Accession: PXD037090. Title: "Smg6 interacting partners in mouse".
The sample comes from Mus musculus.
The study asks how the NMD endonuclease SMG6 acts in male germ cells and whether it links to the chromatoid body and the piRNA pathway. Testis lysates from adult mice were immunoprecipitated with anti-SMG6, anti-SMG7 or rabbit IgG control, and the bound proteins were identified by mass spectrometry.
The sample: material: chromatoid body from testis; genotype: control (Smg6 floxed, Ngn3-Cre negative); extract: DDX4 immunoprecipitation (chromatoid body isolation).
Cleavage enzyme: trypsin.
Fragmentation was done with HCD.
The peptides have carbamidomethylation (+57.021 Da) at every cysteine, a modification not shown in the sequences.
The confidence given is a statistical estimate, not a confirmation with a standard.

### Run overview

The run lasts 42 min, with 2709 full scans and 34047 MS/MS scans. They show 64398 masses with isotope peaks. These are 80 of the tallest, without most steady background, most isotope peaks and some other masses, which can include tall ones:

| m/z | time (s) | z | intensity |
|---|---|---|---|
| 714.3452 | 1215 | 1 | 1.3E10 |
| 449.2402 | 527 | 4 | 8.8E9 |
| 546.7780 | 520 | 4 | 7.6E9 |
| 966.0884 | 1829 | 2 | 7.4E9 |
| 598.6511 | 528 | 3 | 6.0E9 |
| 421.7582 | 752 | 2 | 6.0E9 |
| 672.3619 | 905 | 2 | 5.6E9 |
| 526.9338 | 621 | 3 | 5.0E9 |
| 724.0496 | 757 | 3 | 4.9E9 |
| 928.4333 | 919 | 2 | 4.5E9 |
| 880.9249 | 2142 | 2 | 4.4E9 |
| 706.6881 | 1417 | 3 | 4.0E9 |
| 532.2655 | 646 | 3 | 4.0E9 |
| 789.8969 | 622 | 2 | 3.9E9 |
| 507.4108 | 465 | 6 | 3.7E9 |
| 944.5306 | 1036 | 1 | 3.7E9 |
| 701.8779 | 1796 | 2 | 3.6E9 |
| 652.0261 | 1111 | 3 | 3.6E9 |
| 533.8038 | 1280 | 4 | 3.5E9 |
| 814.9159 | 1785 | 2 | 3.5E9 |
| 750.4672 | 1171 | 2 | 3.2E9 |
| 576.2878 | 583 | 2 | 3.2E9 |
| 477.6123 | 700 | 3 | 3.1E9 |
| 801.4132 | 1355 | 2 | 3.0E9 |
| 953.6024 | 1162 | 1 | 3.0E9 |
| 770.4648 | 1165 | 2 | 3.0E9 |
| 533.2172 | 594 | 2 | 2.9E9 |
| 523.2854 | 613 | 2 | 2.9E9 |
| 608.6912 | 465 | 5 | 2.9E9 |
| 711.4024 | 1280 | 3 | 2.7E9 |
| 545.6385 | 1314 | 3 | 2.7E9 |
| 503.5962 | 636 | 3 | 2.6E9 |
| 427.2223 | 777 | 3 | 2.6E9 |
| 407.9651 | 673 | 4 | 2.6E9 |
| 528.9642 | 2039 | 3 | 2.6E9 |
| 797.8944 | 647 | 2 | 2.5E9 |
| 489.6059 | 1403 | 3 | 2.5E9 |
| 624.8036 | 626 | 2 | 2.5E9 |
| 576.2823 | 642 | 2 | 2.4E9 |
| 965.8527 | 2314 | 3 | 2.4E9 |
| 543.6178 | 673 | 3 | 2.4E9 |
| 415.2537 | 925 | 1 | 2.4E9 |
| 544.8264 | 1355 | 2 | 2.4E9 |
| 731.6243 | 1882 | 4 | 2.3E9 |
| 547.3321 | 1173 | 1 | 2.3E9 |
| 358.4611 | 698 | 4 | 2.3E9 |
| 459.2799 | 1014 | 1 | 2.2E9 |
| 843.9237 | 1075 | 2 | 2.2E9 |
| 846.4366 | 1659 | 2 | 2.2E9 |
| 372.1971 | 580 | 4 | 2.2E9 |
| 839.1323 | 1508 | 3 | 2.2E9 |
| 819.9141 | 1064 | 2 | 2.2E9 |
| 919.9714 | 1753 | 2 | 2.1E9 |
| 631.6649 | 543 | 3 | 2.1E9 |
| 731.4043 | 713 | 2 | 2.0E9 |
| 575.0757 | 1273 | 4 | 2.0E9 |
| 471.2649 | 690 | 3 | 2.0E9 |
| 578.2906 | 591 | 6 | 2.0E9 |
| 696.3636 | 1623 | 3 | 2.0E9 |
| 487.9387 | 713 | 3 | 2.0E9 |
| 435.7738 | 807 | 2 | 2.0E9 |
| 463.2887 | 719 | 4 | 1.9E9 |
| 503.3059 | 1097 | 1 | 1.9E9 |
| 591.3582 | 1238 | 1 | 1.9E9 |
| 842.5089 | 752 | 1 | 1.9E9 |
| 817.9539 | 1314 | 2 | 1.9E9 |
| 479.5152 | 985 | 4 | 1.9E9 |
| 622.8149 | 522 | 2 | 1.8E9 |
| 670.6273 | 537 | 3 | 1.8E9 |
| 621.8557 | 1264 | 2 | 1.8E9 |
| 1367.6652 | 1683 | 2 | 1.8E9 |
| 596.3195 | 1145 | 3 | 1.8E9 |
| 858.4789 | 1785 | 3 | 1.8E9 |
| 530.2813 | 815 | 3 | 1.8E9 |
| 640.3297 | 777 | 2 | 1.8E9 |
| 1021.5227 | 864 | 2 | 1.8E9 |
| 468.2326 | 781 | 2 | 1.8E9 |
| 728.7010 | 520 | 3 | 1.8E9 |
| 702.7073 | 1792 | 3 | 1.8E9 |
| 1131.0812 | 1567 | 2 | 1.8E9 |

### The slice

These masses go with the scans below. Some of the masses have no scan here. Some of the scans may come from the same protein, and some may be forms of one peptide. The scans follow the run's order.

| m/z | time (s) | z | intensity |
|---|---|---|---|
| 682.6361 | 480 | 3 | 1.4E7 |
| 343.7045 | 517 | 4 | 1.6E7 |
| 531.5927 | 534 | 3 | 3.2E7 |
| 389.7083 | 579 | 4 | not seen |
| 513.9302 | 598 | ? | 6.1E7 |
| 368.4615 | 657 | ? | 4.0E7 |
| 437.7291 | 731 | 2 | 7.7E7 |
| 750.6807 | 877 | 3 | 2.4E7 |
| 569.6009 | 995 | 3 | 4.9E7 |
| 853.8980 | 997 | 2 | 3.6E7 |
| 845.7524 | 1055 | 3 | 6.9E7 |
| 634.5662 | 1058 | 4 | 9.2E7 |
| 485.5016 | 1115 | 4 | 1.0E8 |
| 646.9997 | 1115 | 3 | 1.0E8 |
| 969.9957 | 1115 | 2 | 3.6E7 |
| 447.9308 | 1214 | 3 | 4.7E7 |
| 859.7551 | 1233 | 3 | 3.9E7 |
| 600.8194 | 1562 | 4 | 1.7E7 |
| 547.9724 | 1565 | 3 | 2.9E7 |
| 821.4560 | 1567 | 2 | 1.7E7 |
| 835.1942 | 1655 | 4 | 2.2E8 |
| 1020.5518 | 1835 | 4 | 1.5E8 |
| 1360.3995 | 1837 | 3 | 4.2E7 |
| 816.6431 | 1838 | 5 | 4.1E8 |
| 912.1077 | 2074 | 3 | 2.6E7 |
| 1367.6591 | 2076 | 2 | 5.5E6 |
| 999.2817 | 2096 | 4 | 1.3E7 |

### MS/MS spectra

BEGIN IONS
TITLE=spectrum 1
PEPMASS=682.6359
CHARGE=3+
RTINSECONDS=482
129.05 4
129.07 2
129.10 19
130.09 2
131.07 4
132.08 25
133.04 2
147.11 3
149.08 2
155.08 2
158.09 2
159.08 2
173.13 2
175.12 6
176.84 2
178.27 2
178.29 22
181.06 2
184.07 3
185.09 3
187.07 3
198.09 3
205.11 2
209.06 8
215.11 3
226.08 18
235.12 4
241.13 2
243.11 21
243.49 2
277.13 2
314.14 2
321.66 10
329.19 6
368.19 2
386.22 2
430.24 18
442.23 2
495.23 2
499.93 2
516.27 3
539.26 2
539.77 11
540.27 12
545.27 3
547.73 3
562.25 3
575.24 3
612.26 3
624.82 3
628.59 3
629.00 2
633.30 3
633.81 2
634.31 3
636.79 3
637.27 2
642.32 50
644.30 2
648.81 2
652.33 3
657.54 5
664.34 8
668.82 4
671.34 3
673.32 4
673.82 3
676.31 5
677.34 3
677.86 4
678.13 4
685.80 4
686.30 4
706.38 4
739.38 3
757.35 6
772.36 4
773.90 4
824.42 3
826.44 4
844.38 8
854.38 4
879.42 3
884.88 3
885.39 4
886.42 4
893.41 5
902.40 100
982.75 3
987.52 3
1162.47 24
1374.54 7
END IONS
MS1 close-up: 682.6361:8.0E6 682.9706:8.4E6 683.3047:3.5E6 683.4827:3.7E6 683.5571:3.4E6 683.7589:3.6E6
Fragment annotation:
133.04 → C(cam) immonium
155.08 → internal PG
158.09 → y1-NH3+
175.12 → y1+
185.09 → internal PS
215.11 → a2+
226.08 → b2-NH3+
243.11 → b2+
321.66 → y6++
329.19 → y3+
430.24 → y4+
545.27 → y5+
642.32 → y6+
757.35 → y7+
844.38 → y8+
902.40 → y17++
Call: NQPSRPSSCSTSDPDTPGR
Reliability: 0.90
Other contenders: none in contention

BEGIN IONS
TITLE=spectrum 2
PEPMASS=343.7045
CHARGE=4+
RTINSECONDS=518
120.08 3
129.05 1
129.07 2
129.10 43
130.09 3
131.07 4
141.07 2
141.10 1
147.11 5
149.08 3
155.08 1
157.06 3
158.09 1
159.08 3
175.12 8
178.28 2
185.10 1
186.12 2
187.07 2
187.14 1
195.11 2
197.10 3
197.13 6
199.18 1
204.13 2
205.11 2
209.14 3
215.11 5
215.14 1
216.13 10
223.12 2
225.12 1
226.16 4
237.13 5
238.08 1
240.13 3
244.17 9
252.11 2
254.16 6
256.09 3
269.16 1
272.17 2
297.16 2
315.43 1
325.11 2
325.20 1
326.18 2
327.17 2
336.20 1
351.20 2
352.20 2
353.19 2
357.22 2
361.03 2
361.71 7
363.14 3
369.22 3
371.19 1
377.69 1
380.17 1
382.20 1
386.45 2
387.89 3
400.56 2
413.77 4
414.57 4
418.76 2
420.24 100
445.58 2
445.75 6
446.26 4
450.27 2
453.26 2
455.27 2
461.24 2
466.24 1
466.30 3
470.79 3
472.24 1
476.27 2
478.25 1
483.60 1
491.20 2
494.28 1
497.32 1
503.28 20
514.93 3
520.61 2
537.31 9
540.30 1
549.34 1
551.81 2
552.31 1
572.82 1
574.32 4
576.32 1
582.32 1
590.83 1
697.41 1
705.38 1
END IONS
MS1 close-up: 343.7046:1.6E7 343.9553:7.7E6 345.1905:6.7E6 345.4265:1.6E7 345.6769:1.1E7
Fragment annotation:
158.09 → y1-NH3+
175.12 → y1+
254.16 → y2-H2O+
269.16 → y5++
272.17 → y2+
315.43 → y12++++
325.20 → internal ARP
352.20 → y3-NH3+
369.22 → y3+
387.89 → y11+++
420.24 → y12+++
445.75 → y9-H2O++
494.28 → y10-H2O++
503.28 → y10++
537.31 → y5+
572.82 → y11-NH3++
590.83 → b12-NH3++
Call: IPRPGSARPAPPR
Reliability: 0.99
Other contenders: none in contention

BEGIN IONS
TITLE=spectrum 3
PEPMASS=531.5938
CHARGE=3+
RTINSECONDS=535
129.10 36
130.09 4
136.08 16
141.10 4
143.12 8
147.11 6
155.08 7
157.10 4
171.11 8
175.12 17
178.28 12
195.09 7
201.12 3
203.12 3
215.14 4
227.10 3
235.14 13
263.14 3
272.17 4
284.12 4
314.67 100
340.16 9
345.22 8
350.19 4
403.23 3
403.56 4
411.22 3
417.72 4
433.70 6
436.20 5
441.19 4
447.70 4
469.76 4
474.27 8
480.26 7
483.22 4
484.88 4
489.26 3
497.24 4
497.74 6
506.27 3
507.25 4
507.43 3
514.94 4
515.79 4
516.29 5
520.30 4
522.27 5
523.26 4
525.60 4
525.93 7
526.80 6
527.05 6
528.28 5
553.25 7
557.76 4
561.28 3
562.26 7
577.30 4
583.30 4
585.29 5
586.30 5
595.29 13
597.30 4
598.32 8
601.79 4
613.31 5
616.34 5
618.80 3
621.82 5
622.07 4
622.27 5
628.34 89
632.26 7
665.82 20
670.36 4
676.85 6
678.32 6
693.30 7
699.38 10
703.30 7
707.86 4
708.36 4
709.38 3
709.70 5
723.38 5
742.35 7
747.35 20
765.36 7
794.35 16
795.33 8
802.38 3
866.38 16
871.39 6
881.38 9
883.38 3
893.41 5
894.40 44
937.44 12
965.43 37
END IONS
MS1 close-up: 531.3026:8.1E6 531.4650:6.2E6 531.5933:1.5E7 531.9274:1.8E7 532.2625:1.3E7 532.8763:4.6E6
Fragment annotation:
136.08 → Y immonium
143.12 → internal VA-CO
155.08 → internal PG
171.11 → internal VA
175.12 → y1+
235.14 → a2+
263.14 → b2+
284.12 → internal PGE
314.67 → y6++
345.22 → y3+
350.19 → y7++
447.70 → b8++
474.27 → y4+
483.22 → b9++
628.34 → y6+
665.82 → y13++
678.32 → b6+
699.38 → y7+
747.35 → y14++
765.36 → b7+
894.40 → b8+
937.44 → a9+
965.43 → b9+
Call: VYSRGDSEAPGEVAR
Reliability: 0.99
Other contenders: none in contention
Further peaks fit a co-eluting peptide: NIRDNEEKDSAFR, charge 3, m/z 531.92; its peaks: y4+ 480.26, y5+ 595.29, y6+ 723.38, b6+ 742.35, b7+ 871.39

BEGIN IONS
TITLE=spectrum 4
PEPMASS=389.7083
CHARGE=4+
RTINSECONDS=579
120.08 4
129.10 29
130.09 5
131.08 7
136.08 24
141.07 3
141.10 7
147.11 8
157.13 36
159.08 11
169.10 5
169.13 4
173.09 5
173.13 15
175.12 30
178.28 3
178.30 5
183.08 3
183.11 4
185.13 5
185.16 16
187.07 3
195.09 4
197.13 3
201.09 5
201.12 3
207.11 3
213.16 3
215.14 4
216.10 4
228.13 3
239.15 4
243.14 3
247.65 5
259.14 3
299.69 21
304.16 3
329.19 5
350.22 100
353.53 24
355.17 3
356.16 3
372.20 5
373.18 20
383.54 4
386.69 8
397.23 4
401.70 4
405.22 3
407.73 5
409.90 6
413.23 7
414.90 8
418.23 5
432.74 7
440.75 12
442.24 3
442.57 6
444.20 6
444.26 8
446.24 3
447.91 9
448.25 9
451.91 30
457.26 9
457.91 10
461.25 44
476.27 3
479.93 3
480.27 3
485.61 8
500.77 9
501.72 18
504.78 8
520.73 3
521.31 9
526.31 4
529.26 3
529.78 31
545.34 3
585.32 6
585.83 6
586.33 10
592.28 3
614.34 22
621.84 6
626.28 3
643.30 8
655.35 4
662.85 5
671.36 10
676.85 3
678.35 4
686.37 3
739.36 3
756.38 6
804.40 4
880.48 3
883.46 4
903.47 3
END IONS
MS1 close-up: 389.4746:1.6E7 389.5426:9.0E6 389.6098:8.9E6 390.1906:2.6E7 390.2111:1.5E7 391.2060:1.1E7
Fragment annotation:
173.13 → a2+
175.12 → y1+
183.11 → b2-H2O+
201.12 → b2+
207.11 → y3++
401.70 → b8++
413.23 → y3+
442.24 → y7++
526.31 → y4+
585.32 → y10++
655.35 → y5+
678.35 → y12++
883.46 → y7+
Call: TVDATGKEVELTHR
Reliability: 0.90
Other contenders: none in contention

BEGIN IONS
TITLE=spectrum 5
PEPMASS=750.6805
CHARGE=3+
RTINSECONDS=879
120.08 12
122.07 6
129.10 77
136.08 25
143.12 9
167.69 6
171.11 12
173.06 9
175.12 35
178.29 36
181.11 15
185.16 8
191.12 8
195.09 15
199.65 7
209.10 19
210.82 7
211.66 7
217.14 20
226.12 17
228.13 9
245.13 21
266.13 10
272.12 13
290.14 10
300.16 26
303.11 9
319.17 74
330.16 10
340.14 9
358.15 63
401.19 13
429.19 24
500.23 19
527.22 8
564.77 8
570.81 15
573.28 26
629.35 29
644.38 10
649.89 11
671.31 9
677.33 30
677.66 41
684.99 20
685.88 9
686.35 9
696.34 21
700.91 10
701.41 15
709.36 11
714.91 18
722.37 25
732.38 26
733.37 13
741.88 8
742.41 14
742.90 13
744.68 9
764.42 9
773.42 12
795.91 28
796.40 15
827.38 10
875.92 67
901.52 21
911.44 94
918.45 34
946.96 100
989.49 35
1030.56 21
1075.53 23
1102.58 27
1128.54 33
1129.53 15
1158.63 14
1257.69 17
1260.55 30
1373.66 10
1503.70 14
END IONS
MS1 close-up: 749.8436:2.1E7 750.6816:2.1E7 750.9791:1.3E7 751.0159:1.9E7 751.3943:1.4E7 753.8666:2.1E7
Fragment annotation:
120.08 → F immonium
136.08 → Y immonium
175.12 → y1+
266.13 → internal GHA
303.11 → internal AAC
319.17 → y3+
330.16 → a3+
340.14 → b3-H2O+
358.15 → b3+
429.19 → b4+
500.23 → b5+
564.77 → y10-NH3++
573.28 → y10++
677.33 → y18+++
677.66 → y18+++ M+1
696.34 → y19+++
722.37 → y13++
744.68 → prec-H2O+++
795.91 → y14++
875.92 → y15++
911.44 → y16++
946.96 → y17++
1128.54 → y10-NH3+
Call: YGHAACFGLQPGCLRQDGSR
Reliability: 0.90
Other contenders: none in contention

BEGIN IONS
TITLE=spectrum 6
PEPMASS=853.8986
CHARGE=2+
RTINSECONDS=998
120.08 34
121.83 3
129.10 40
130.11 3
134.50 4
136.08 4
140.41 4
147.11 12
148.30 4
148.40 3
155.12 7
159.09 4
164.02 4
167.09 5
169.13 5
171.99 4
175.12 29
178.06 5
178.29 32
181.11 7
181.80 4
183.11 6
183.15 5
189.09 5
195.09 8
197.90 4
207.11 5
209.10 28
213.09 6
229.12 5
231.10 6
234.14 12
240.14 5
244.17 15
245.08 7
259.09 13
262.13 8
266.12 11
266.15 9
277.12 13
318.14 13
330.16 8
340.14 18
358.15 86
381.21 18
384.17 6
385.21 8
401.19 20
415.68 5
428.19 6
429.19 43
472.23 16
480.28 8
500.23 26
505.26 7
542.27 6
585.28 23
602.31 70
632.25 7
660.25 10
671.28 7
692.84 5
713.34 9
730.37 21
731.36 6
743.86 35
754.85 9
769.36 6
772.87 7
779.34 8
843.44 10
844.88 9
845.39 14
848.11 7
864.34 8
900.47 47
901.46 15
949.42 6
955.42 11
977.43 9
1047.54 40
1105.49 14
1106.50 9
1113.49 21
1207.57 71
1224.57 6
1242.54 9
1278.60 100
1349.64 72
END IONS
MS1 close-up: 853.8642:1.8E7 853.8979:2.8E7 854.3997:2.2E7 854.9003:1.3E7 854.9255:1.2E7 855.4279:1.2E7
Against scan 5, the neutral mass is about 543.24 Da lighter. Shared peaks include scan 5's b3+, b4+, b5+ and y1+.
Fragment annotation:
120.08 → F immonium
136.08 → Y immonium
167.09 → internal GH-CO
175.12 → y1+
181.11 → internal HA-CO
195.09 → internal GH
209.10 → internal HA
266.12 → internal GHA
330.16 → a3+
340.14 → b3-H2O+
358.15 → b3+
401.19 → a4+
429.19 → b4+
472.23 → a5+
500.23 → b5+
505.26 → y4+
585.28 → y5-NH3+
602.31 → y5+
660.25 → b6+
713.34 → y6-NH3+
730.37 → y6+
743.86 → y13++
845.39 → prec-NH3++
864.34 → b8+
900.47 → y8+
977.43 → b9+
1047.54 → y9+
1105.49 → b10+
1207.57 → y10+
1242.54 → b12-NH3+
1278.60 → y11+
1349.64 → y12+
Call: YGHAACFGLQPGCLR
Reliability: 0.99
Other contenders: none in contention
Further peaks fit a co-eluting peptide: TSFEEGTGECEVFSK, charge 2, m/z 853.86; its peaks: y1+ 147.11, b2+ 189.09, y2+ 234.14, y3+ 381.21, y4+ 480.28, y6+ 769.36, y8+ 955.42, y10+ 1113.49

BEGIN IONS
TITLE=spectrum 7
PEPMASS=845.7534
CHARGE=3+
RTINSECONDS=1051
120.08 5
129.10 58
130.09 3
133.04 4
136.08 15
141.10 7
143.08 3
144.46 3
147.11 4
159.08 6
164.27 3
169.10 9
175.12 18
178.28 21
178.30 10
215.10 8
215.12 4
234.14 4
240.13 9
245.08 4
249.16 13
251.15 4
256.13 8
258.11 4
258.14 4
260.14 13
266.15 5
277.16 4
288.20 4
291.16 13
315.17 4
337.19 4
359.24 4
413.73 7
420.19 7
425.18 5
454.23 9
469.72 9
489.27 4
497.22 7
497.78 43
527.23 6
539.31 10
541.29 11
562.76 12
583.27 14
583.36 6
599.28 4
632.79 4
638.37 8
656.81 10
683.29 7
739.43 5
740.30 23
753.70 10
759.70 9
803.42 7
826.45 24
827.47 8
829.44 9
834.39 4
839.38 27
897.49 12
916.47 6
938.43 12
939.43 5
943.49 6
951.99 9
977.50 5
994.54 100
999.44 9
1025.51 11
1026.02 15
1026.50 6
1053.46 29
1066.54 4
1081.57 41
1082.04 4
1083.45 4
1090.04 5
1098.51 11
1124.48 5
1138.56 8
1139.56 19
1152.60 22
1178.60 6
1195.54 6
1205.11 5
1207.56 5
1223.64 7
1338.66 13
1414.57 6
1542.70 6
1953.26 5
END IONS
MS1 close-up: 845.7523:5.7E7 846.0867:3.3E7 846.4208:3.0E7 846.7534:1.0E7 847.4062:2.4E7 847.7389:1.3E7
Fragment annotation:
133.04 → C(cam) immonium
175.12 → y1+
240.13 → internal PAA
256.13 → internal ASP
258.11 → internal DAA
260.14 → b2+
266.15 → internal PPA
288.20 → y2+
413.73 → y7++
489.27 → y9-NH3++
497.22 → internal PPAAC
497.78 → y9++
539.31 → y4+
541.29 → y10++
599.28 → b12++
638.37 → y5+
656.81 → b13++
739.43 → y6+
826.45 → y7+
897.49 → y8+
977.50 → y9-NH3+
994.54 → y9+
999.44 → b10+
1081.57 → y10+
1090.04 → y22++
1098.51 → b11+
1138.56 → y23++
1152.60 → y11+
1223.64 → y12+
1338.66 → y13+
Call: MKPPAACAGDVVDAASPASTVNHLR
Reliability: 0.99
Other contenders: none in contention

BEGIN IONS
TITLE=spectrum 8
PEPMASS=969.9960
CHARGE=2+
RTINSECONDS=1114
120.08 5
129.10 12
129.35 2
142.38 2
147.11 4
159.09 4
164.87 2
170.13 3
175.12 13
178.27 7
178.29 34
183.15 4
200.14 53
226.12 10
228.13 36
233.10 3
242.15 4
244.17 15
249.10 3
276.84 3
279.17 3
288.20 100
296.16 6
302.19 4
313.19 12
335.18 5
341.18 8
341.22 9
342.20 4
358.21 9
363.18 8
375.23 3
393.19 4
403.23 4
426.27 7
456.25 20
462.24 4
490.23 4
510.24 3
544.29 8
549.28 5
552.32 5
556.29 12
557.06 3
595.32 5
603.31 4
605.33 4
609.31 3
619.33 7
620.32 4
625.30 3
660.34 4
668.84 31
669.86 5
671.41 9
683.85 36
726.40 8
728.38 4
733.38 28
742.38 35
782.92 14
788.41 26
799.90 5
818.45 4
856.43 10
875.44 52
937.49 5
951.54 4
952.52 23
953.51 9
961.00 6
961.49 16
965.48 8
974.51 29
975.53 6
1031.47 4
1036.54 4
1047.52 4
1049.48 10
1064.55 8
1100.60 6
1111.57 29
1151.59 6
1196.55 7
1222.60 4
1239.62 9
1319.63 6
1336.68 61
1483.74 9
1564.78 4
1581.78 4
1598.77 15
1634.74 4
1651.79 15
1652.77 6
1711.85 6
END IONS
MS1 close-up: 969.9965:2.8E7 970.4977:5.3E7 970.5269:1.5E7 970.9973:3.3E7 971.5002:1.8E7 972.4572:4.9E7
Fragment annotation:
120.08 → F immonium
175.12 → y1+
200.14 → a2+
226.12 → internal PQ
228.13 → b2+
288.20 → y2+
341.22 → b3+
363.18 → internal PQH
403.23 → y3+
456.25 → b4+
462.24 → internal PQHV
549.28 → internal PQHVS
556.29 → y9++
620.32 → y10++
668.84 → y11++
742.38 → y12++
788.41 → y6+
856.43 → y14++
875.44 → y7+
937.49 → a8+
961.00 → prec-H2O++
961.49 → prec-NH3++
965.48 → b8+
974.51 → y8+
1047.52 → b9-NH3+
1064.55 → b9+
1111.57 → y9+
1151.59 → b10+
1222.60 → y10-NH3+
1239.62 → y10+
1336.68 → y11+
1483.74 → y12+
1598.77 → y13+
1651.79 → b14+
1711.85 → y14+
Call: NILDFPQHVSPCKDIR
Reliability: 0.99
Other contenders: none in contention

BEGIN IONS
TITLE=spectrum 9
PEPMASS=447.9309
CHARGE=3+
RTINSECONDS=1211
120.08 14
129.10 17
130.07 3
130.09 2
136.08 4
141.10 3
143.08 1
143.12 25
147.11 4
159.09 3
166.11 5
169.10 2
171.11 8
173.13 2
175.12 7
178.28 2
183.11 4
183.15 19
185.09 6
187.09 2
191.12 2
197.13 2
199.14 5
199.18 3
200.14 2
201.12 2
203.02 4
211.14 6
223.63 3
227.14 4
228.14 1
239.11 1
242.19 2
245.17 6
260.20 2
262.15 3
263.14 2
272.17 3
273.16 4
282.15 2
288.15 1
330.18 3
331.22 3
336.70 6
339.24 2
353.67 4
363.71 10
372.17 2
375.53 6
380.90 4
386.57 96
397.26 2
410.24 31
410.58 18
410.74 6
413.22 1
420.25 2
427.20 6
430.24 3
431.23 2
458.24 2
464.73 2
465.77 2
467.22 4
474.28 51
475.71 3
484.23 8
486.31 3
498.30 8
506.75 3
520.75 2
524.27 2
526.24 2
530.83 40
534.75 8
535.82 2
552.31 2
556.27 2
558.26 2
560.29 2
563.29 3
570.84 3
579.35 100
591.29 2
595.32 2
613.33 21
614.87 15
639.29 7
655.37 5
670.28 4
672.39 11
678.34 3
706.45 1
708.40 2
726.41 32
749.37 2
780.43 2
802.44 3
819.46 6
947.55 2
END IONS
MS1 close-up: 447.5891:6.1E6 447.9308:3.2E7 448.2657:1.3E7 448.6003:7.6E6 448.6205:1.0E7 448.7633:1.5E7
Fragment annotation:
120.08 → F immonium
175.12 → y1+
185.09 → b2+
272.17 → y2+
282.15 → b3+
336.70 → y5++
339.24 → internal PIK
386.57 → y9+++
465.77 → y7-NH3++
474.28 → y7++
486.31 → internal PIKF
530.83 → y8++
570.84 → y9-NH3++
579.35 → y9++
614.87 → y10++
655.37 → y5-NH3+
672.39 → y5+
802.44 → y6-NH3+
819.46 → y6+
947.55 → y7+
Call: (ac)-AAPIKFPFRPR
Reliability: 0.99
Other contenders: none in contention

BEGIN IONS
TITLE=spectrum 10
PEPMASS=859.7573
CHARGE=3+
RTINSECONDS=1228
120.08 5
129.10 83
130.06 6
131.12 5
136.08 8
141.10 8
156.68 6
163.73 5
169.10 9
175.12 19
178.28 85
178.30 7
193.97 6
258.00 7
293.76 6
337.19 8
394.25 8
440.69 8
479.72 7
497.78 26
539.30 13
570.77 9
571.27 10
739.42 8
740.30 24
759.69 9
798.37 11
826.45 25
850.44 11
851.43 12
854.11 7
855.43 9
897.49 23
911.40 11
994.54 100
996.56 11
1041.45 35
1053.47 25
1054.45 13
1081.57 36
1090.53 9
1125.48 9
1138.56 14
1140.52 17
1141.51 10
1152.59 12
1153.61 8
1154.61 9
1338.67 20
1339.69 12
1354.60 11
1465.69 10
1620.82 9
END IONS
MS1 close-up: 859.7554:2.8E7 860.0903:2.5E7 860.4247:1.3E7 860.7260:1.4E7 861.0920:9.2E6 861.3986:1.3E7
Relative to scan 7, the neutral mass is about 42.01 Da heavier. The peaks in common include scan 7's y7+, y8+, y9+, y9++, y10+, y11+, y13+ and y23++. Shifted by that mass: that scan's b10+ to 1041.45, b11+ to 1140.52.
Fragment annotation:
141.10 → internal PA-CO
169.10 → internal PA
175.12 → y1+
394.25 → internal KPPA
497.78 → y9++
539.30 → y4+
570.77 → b11++
571.27 → b11++ M+1
739.42 → y6+
798.37 → b7+
826.45 → y7+
897.49 → y8+
911.40 → b19-NH3++
994.54 → y9+
1041.45 → b10+
1081.57 → y10+
1138.56 → y23++
1140.52 → b11+
1152.59 → y11+
1338.67 → y13+
1354.60 → b13+
Call: (ac)-MKPPAACAGDVVDAASPASTVNHLR
Reliability: 0.99
Other contenders: none in contention

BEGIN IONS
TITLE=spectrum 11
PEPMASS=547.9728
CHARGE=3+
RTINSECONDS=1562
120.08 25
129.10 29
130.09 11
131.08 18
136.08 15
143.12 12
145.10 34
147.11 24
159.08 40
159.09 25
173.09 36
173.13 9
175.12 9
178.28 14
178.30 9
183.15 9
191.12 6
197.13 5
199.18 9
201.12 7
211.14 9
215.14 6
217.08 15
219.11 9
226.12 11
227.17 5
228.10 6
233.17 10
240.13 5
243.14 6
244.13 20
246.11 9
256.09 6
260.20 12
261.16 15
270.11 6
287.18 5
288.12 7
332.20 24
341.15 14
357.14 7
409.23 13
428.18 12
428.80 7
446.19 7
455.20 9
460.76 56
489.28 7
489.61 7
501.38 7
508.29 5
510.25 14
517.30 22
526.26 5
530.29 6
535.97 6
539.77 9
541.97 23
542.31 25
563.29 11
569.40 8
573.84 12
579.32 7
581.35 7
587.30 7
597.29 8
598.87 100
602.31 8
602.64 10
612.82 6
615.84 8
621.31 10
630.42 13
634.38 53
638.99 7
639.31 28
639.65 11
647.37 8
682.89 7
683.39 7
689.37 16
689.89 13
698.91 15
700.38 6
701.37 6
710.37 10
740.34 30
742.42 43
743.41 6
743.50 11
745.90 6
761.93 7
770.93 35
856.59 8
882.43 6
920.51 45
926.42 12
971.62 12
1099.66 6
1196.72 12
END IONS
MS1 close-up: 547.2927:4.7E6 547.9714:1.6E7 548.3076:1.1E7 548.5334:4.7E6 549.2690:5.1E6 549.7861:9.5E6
Fragment annotation:
129.10 → y1-H2O+
130.09 → y1-NH3+
131.08 → a2+
147.11 → y1+
159.08 → b2+
228.10 → b3-H2O+
246.11 → b3+
260.20 → y2+
270.11 → internal SEA-H2O
288.12 → internal SEA
341.15 → internal PQD
357.14 → b4-H2O+
428.18 → b5-H2O+
428.80 → y7++
446.19 → b5+
501.38 → y4+
541.97 → prec-H2O+++
542.31 → prec-H2O+++ M+1
598.87 → y10++
630.42 → y5+
634.38 → y11++
698.91 → y12++
742.42 → y13++
743.50 → y6+
761.93 → y14-H2O++
770.93 → y14++
856.59 → y7+
971.62 → y8+
1099.66 → y9+
1196.72 → y10+
Call: TGSEAPQDLLEKLIK
Reliability: 0.99
Other contenders: none in contention

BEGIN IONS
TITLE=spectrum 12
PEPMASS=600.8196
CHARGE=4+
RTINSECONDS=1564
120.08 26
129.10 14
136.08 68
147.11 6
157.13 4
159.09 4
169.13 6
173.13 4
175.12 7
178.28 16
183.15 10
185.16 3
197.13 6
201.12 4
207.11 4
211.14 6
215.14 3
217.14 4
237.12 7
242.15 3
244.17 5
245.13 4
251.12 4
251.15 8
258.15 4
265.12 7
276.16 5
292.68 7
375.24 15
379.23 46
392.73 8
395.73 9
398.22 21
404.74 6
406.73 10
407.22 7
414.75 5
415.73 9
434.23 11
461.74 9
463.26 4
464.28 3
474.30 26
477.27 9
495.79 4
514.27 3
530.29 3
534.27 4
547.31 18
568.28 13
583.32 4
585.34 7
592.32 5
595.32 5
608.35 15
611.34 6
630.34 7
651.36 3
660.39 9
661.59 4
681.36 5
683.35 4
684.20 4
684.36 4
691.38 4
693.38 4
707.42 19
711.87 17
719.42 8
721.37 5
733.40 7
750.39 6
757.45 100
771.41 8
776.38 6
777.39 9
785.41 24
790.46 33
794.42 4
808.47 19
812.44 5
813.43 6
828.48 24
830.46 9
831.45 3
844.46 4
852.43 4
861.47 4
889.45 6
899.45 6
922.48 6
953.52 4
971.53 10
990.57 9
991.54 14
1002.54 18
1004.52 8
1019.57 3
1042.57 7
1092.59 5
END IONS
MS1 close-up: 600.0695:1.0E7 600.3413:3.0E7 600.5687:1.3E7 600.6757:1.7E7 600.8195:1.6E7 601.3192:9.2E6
Fragment annotation:
120.08 → F immonium
136.08 → Y immonium
175.12 → y1+
276.16 → y2+
292.68 → y5-H2O++
375.24 → y3+
406.73 → y7-H2O++
407.22 → y7-NH3++
415.73 → y7++
474.30 → y4+
534.27 → b4+
568.28 → internal KEYF
585.34 → y5-NH3+
630.34 → b10++
711.87 → b11++
733.40 → y6+
776.38 → b6+
785.41 → b12++
813.43 → y7-NH3+
830.46 → y7+
889.45 → b7+
899.45 → b14++
1002.54 → b8+
Call: YRVDQNLLKEYFPMQVVTR selected as M+1
Reliability: 0.99
Other contenders: none in contention

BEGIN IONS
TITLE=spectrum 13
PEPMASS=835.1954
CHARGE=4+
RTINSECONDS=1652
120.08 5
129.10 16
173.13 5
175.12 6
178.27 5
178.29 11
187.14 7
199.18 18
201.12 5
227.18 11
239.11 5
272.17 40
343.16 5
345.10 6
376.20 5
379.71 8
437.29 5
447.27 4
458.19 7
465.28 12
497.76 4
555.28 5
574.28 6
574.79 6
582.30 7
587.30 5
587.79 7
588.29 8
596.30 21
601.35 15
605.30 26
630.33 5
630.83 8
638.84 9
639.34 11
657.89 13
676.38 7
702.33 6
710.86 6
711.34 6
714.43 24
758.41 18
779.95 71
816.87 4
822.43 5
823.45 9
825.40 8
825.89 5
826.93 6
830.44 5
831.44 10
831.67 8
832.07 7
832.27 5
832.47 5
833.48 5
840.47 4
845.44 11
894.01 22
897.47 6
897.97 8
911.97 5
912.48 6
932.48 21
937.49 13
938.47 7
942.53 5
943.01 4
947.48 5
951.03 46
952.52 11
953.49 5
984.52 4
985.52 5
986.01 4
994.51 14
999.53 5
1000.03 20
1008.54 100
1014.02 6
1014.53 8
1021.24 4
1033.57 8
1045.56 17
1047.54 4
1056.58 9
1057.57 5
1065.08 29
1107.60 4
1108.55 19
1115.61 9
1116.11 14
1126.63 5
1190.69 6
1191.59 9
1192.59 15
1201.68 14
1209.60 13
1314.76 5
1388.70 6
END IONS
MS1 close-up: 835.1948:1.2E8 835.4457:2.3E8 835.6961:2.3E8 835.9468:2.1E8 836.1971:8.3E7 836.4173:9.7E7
Fragment annotation: no assignments
Call: unknown

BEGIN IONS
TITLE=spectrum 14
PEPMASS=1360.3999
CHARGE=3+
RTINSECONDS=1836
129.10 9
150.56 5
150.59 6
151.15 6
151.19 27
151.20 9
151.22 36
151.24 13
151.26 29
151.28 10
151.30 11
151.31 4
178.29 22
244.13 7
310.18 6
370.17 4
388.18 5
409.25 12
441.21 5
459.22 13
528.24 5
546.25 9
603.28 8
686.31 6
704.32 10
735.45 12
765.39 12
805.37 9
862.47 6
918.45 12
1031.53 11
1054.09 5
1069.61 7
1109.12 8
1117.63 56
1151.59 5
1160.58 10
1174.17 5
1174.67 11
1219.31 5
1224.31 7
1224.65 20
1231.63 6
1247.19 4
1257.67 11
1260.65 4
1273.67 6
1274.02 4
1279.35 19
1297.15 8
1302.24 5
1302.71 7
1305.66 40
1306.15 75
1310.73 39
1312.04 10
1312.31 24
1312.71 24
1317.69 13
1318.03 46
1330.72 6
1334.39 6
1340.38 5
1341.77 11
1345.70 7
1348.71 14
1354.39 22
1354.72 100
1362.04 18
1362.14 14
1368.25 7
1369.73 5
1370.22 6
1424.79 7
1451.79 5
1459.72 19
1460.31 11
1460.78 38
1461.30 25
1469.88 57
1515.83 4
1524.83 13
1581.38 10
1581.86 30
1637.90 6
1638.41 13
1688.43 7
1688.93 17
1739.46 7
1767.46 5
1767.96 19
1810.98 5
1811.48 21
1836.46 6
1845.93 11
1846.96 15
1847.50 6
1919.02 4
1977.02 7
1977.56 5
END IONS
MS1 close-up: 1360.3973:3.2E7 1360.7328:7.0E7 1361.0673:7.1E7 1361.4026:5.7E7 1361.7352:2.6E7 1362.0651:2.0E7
Fragment annotation:
129.10 → y1-H2O+
244.13 → b2+
310.18 → y2+
370.17 → b4-H2O+
388.18 → b4+
409.25 → y3+
441.21 → b5-H2O+
459.22 → b5+
528.24 → b6-H2O+
546.25 → b6+
603.28 → b7+
686.31 → b8-H2O+
704.32 → b8+
735.45 → y12++
805.37 → b9+
862.47 → y7+
918.45 → b10+
1031.53 → b11+
1109.12 → y19-NH3++
1117.63 → y19++
1160.58 → b12+
1174.17 → y20++
1174.67 → y20++ M+1
1231.63 → b13+
1279.35 → y35+++
1297.15 → b25-NH3++
1302.24 → y22-NH3++
1305.66 → b25++
1306.15 → b25++ M+1
1310.73 → y22++
1341.77 → y11+
1354.39 → prec-H2O+++
1354.72 → prec-NH3+++
1368.25 → y23++
1424.79 → y24++
1451.79 → y25-NH3++
1459.72 → b15+
1460.31 → y25++
1469.88 → y12+
1515.83 → y26-H2O++
1524.83 → y26++
1581.38 → y27++
1581.86 → y27++ M+1
1637.90 → y28++
1638.41 → y28++ M+1
1688.43 → y29++
1688.93 → y29++ M+1
1767.46 → y31++
1767.96 → y31++ M+1
1810.98 → y32++
1845.93 → b18+
Call: KDGSASGTTLLEALDCILPPTRPTDKPLRLPLQDVYK
Reliability: 0.99
Other contenders: none in contention

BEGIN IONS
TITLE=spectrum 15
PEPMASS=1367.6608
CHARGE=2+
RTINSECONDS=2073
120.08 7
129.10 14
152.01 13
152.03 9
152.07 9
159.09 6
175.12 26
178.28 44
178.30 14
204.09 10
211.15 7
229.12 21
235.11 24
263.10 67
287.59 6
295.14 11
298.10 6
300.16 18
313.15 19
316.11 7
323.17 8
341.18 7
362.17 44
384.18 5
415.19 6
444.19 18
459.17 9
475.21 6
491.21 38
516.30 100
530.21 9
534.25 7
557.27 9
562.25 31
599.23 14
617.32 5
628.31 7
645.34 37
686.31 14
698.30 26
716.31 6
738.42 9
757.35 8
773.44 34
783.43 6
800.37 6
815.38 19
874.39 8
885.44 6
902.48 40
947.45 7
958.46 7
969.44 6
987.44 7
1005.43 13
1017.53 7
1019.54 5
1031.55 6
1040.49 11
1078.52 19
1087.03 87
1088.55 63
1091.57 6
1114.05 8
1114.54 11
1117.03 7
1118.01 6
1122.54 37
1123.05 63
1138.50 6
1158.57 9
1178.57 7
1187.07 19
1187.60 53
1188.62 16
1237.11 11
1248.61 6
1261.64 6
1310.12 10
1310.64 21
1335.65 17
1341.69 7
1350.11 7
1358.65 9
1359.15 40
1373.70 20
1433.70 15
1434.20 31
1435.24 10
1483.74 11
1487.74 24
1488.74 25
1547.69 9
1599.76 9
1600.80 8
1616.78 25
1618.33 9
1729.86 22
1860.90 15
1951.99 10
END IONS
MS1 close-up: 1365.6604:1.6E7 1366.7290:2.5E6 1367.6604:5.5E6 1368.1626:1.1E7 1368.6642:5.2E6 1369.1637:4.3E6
Fragment annotation:
120.08 → F immonium
159.09 → W immonium
175.12 → y1+
211.15 → internal PL
229.12 → internal VE
235.11 → a2+
263.10 → b2+
295.14 → internal PSQ-H2O
300.16 → internal VEA
313.15 → internal PSQ
362.17 → b3+
444.19 → internal PSQM
491.21 → b4+
516.30 → y4+
534.25 → a5+
557.27 → internal PSQML
562.25 → b5+
628.31 → y5-NH3+
645.34 → y5+
773.44 → y6+
874.39 → b8+
885.44 → y7-NH3+
902.48 → y7+
987.44 → b9-H2O+
1005.43 → b9+
1078.52 → y17-NH3++
1087.03 → y17++
1088.55 → y8+
1114.05 → y18-NH3++
1122.54 → y18++
1123.05 → y18++ M+1
1178.57 → y19-NH3++
1187.07 → y19++
1310.12 → y21++
1358.65 → prec-H2O++
1359.15 → prec-NH3++
1373.70 → y10+
1487.74 → y11+
1488.74 → y11+ M+1
1547.69 → b13+
1599.76 → y12-NH3+
1616.78 → y12+
1729.86 → y13+
1860.90 → y14+
Call: DFVEAPSQMLENWVWEKEPLMR
Reliability: 0.90
Other contenders: none in contention

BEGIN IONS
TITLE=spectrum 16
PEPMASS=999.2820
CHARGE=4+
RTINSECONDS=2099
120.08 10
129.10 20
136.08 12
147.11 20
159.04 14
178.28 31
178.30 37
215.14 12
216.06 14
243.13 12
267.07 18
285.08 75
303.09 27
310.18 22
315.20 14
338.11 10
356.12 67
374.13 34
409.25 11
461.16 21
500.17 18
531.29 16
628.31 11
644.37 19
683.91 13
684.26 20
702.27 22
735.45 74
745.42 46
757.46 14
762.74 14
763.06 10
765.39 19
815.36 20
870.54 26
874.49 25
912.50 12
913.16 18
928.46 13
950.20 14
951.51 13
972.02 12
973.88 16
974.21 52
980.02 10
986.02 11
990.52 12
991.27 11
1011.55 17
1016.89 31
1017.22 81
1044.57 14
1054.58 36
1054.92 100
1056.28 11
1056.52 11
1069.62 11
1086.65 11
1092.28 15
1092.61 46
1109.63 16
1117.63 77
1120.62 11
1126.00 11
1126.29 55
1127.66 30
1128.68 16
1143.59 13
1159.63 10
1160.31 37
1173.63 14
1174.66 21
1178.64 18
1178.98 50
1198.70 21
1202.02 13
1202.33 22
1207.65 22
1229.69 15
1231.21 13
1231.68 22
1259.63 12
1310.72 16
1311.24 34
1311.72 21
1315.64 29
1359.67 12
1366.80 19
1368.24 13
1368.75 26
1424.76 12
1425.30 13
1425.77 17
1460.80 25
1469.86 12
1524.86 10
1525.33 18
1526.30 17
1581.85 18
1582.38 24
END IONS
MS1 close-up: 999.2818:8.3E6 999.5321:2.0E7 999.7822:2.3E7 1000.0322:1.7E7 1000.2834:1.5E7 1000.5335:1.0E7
Compared with scan 14, the neutral mass is about 85.08 Da lighter. Recurring here: that scan's y2+, y3+, y12+, y12++, y19++, y22++ and y23++. Shifted by that mass: scan 14's b5+ to 374.13 (b4+ here), b6+ to 461.16 (b5+ here).
Fragment annotation:
129.10 → y1-H2O+
136.08 → Y immonium
147.11 → y1+
159.04 → b1+
216.06 → b2+
285.08 → b3-H2O+
303.09 → b3+
310.18 → y2+
356.12 → b4-H2O+
374.13 → b4+
409.25 → y3+
461.16 → b5+
500.17 → b6-H2O+
702.27 → b8-H2O+
735.45 → y12++
745.42 → y19+++
815.36 → b9-H2O+
912.50 → y23+++
950.20 → y24+++
973.88 → y25+++
974.21 → y25+++ M+1
1016.89 → y26+++
1017.22 → y26+++ M+1
1054.58 → y27+++
1054.92 → y27+++ M+1
1092.28 → y28+++
1092.61 → y28+++ M+1
1117.63 → y19++
1159.63 → y30+++
1178.64 → y31+++
1178.98 → y31+++ M+1
1207.65 → y32+++
1259.63 → b13+
1310.72 → y22++
1368.24 → y23++
1368.75 → y23++ M+1
1469.86 → y12+
Call: (carb)-DGSASGTTLLEALDCILPPTRPTDKPLRLPLQDVYK
Reliability: 0.90
Other contenders: none in contention

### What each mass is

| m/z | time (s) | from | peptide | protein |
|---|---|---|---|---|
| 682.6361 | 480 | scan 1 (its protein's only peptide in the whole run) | NQPSRPSSCSTSDPDTPGR | Shroom3 (rests on one peptide) |
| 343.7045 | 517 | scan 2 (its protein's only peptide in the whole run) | IPRPGSARPAPPR | Traf3ip1 (rests on one peptide) |
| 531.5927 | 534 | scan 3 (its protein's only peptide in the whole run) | VYSRGDSEAPGEVAR | Rnf40 (rests on one peptide) |
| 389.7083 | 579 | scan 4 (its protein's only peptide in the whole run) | TVDATGKEVELTHR | Prpf3 (rests on one peptide) |
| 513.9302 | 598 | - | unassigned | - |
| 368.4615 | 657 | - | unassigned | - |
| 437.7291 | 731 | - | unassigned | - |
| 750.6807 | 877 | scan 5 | YGHAACFGLQPGCLRQDGSR | Thop1 |
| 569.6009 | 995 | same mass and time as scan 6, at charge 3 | YGHAACFGLQPGCLR | Thop1 |
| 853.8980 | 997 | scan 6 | YGHAACFGLQPGCLR | Thop1 |
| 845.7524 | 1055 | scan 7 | MKPPAACAGDVVDAASPASTVNHLR | Thop1 |
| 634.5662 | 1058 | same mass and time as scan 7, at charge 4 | MKPPAACAGDVVDAASPASTVNHLR | Thop1 |
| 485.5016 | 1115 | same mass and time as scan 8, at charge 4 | NILDFPQHVSPCKDIR | Thop1 |
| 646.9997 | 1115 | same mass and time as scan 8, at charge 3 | NILDFPQHVSPCKDIR | Thop1 |
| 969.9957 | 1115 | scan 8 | NILDFPQHVSPCKDIR | Thop1 |
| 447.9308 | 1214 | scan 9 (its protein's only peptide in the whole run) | (ac)-AAPIKFPFRPR | Cmtm2a (rests on one peptide) |
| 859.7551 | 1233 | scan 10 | (ac)-MKPPAACAGDVVDAASPASTVNHLR | Thop1 |
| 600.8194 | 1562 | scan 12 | YRVDQNLLKEYFPMQVVTR selected as M+1 | Thop1 |
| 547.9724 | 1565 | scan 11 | TGSEAPQDLLEKLIK | Thop1 |
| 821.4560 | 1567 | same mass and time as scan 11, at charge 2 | TGSEAPQDLLEKLIK | Thop1 |
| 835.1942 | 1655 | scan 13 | unassigned | - |
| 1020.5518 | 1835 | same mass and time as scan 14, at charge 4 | KDGSASGTTLLEALDCILPPTRPTDKPLRLPLQDVYK | Eef1a1 |
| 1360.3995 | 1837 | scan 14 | KDGSASGTTLLEALDCILPPTRPTDKPLRLPLQDVYK | Eef1a1 |
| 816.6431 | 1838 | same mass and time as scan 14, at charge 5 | KDGSASGTTLLEALDCILPPTRPTDKPLRLPLQDVYK | Eef1a1 |
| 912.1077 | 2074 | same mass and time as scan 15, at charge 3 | DFVEAPSQMLENWVWEKEPLMR | Thop1 |
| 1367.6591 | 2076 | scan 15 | DFVEAPSQMLENWVWEKEPLMR | Thop1 |
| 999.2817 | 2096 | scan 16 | (carb)-DGSASGTTLLEALDCILPPTRPTDKPLRLPLQDVYK | Eef1a1 |

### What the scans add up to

- Scans 5, 6, 7, 8, 10, 11, 12 and 15: 7 peptides of Thimet oligopeptidase (Thop1, Q8C1A5). These scans cover residues 1-25, 80-95, 349-367, 422-441, 499-520 and 527-541 of its 687 residues.
- Scans 14 and 16: 2 peptides of Elongation factor 1-alpha 1 (Eef1a1, P10126). These scans cover residues 219-255 of its 462 residues.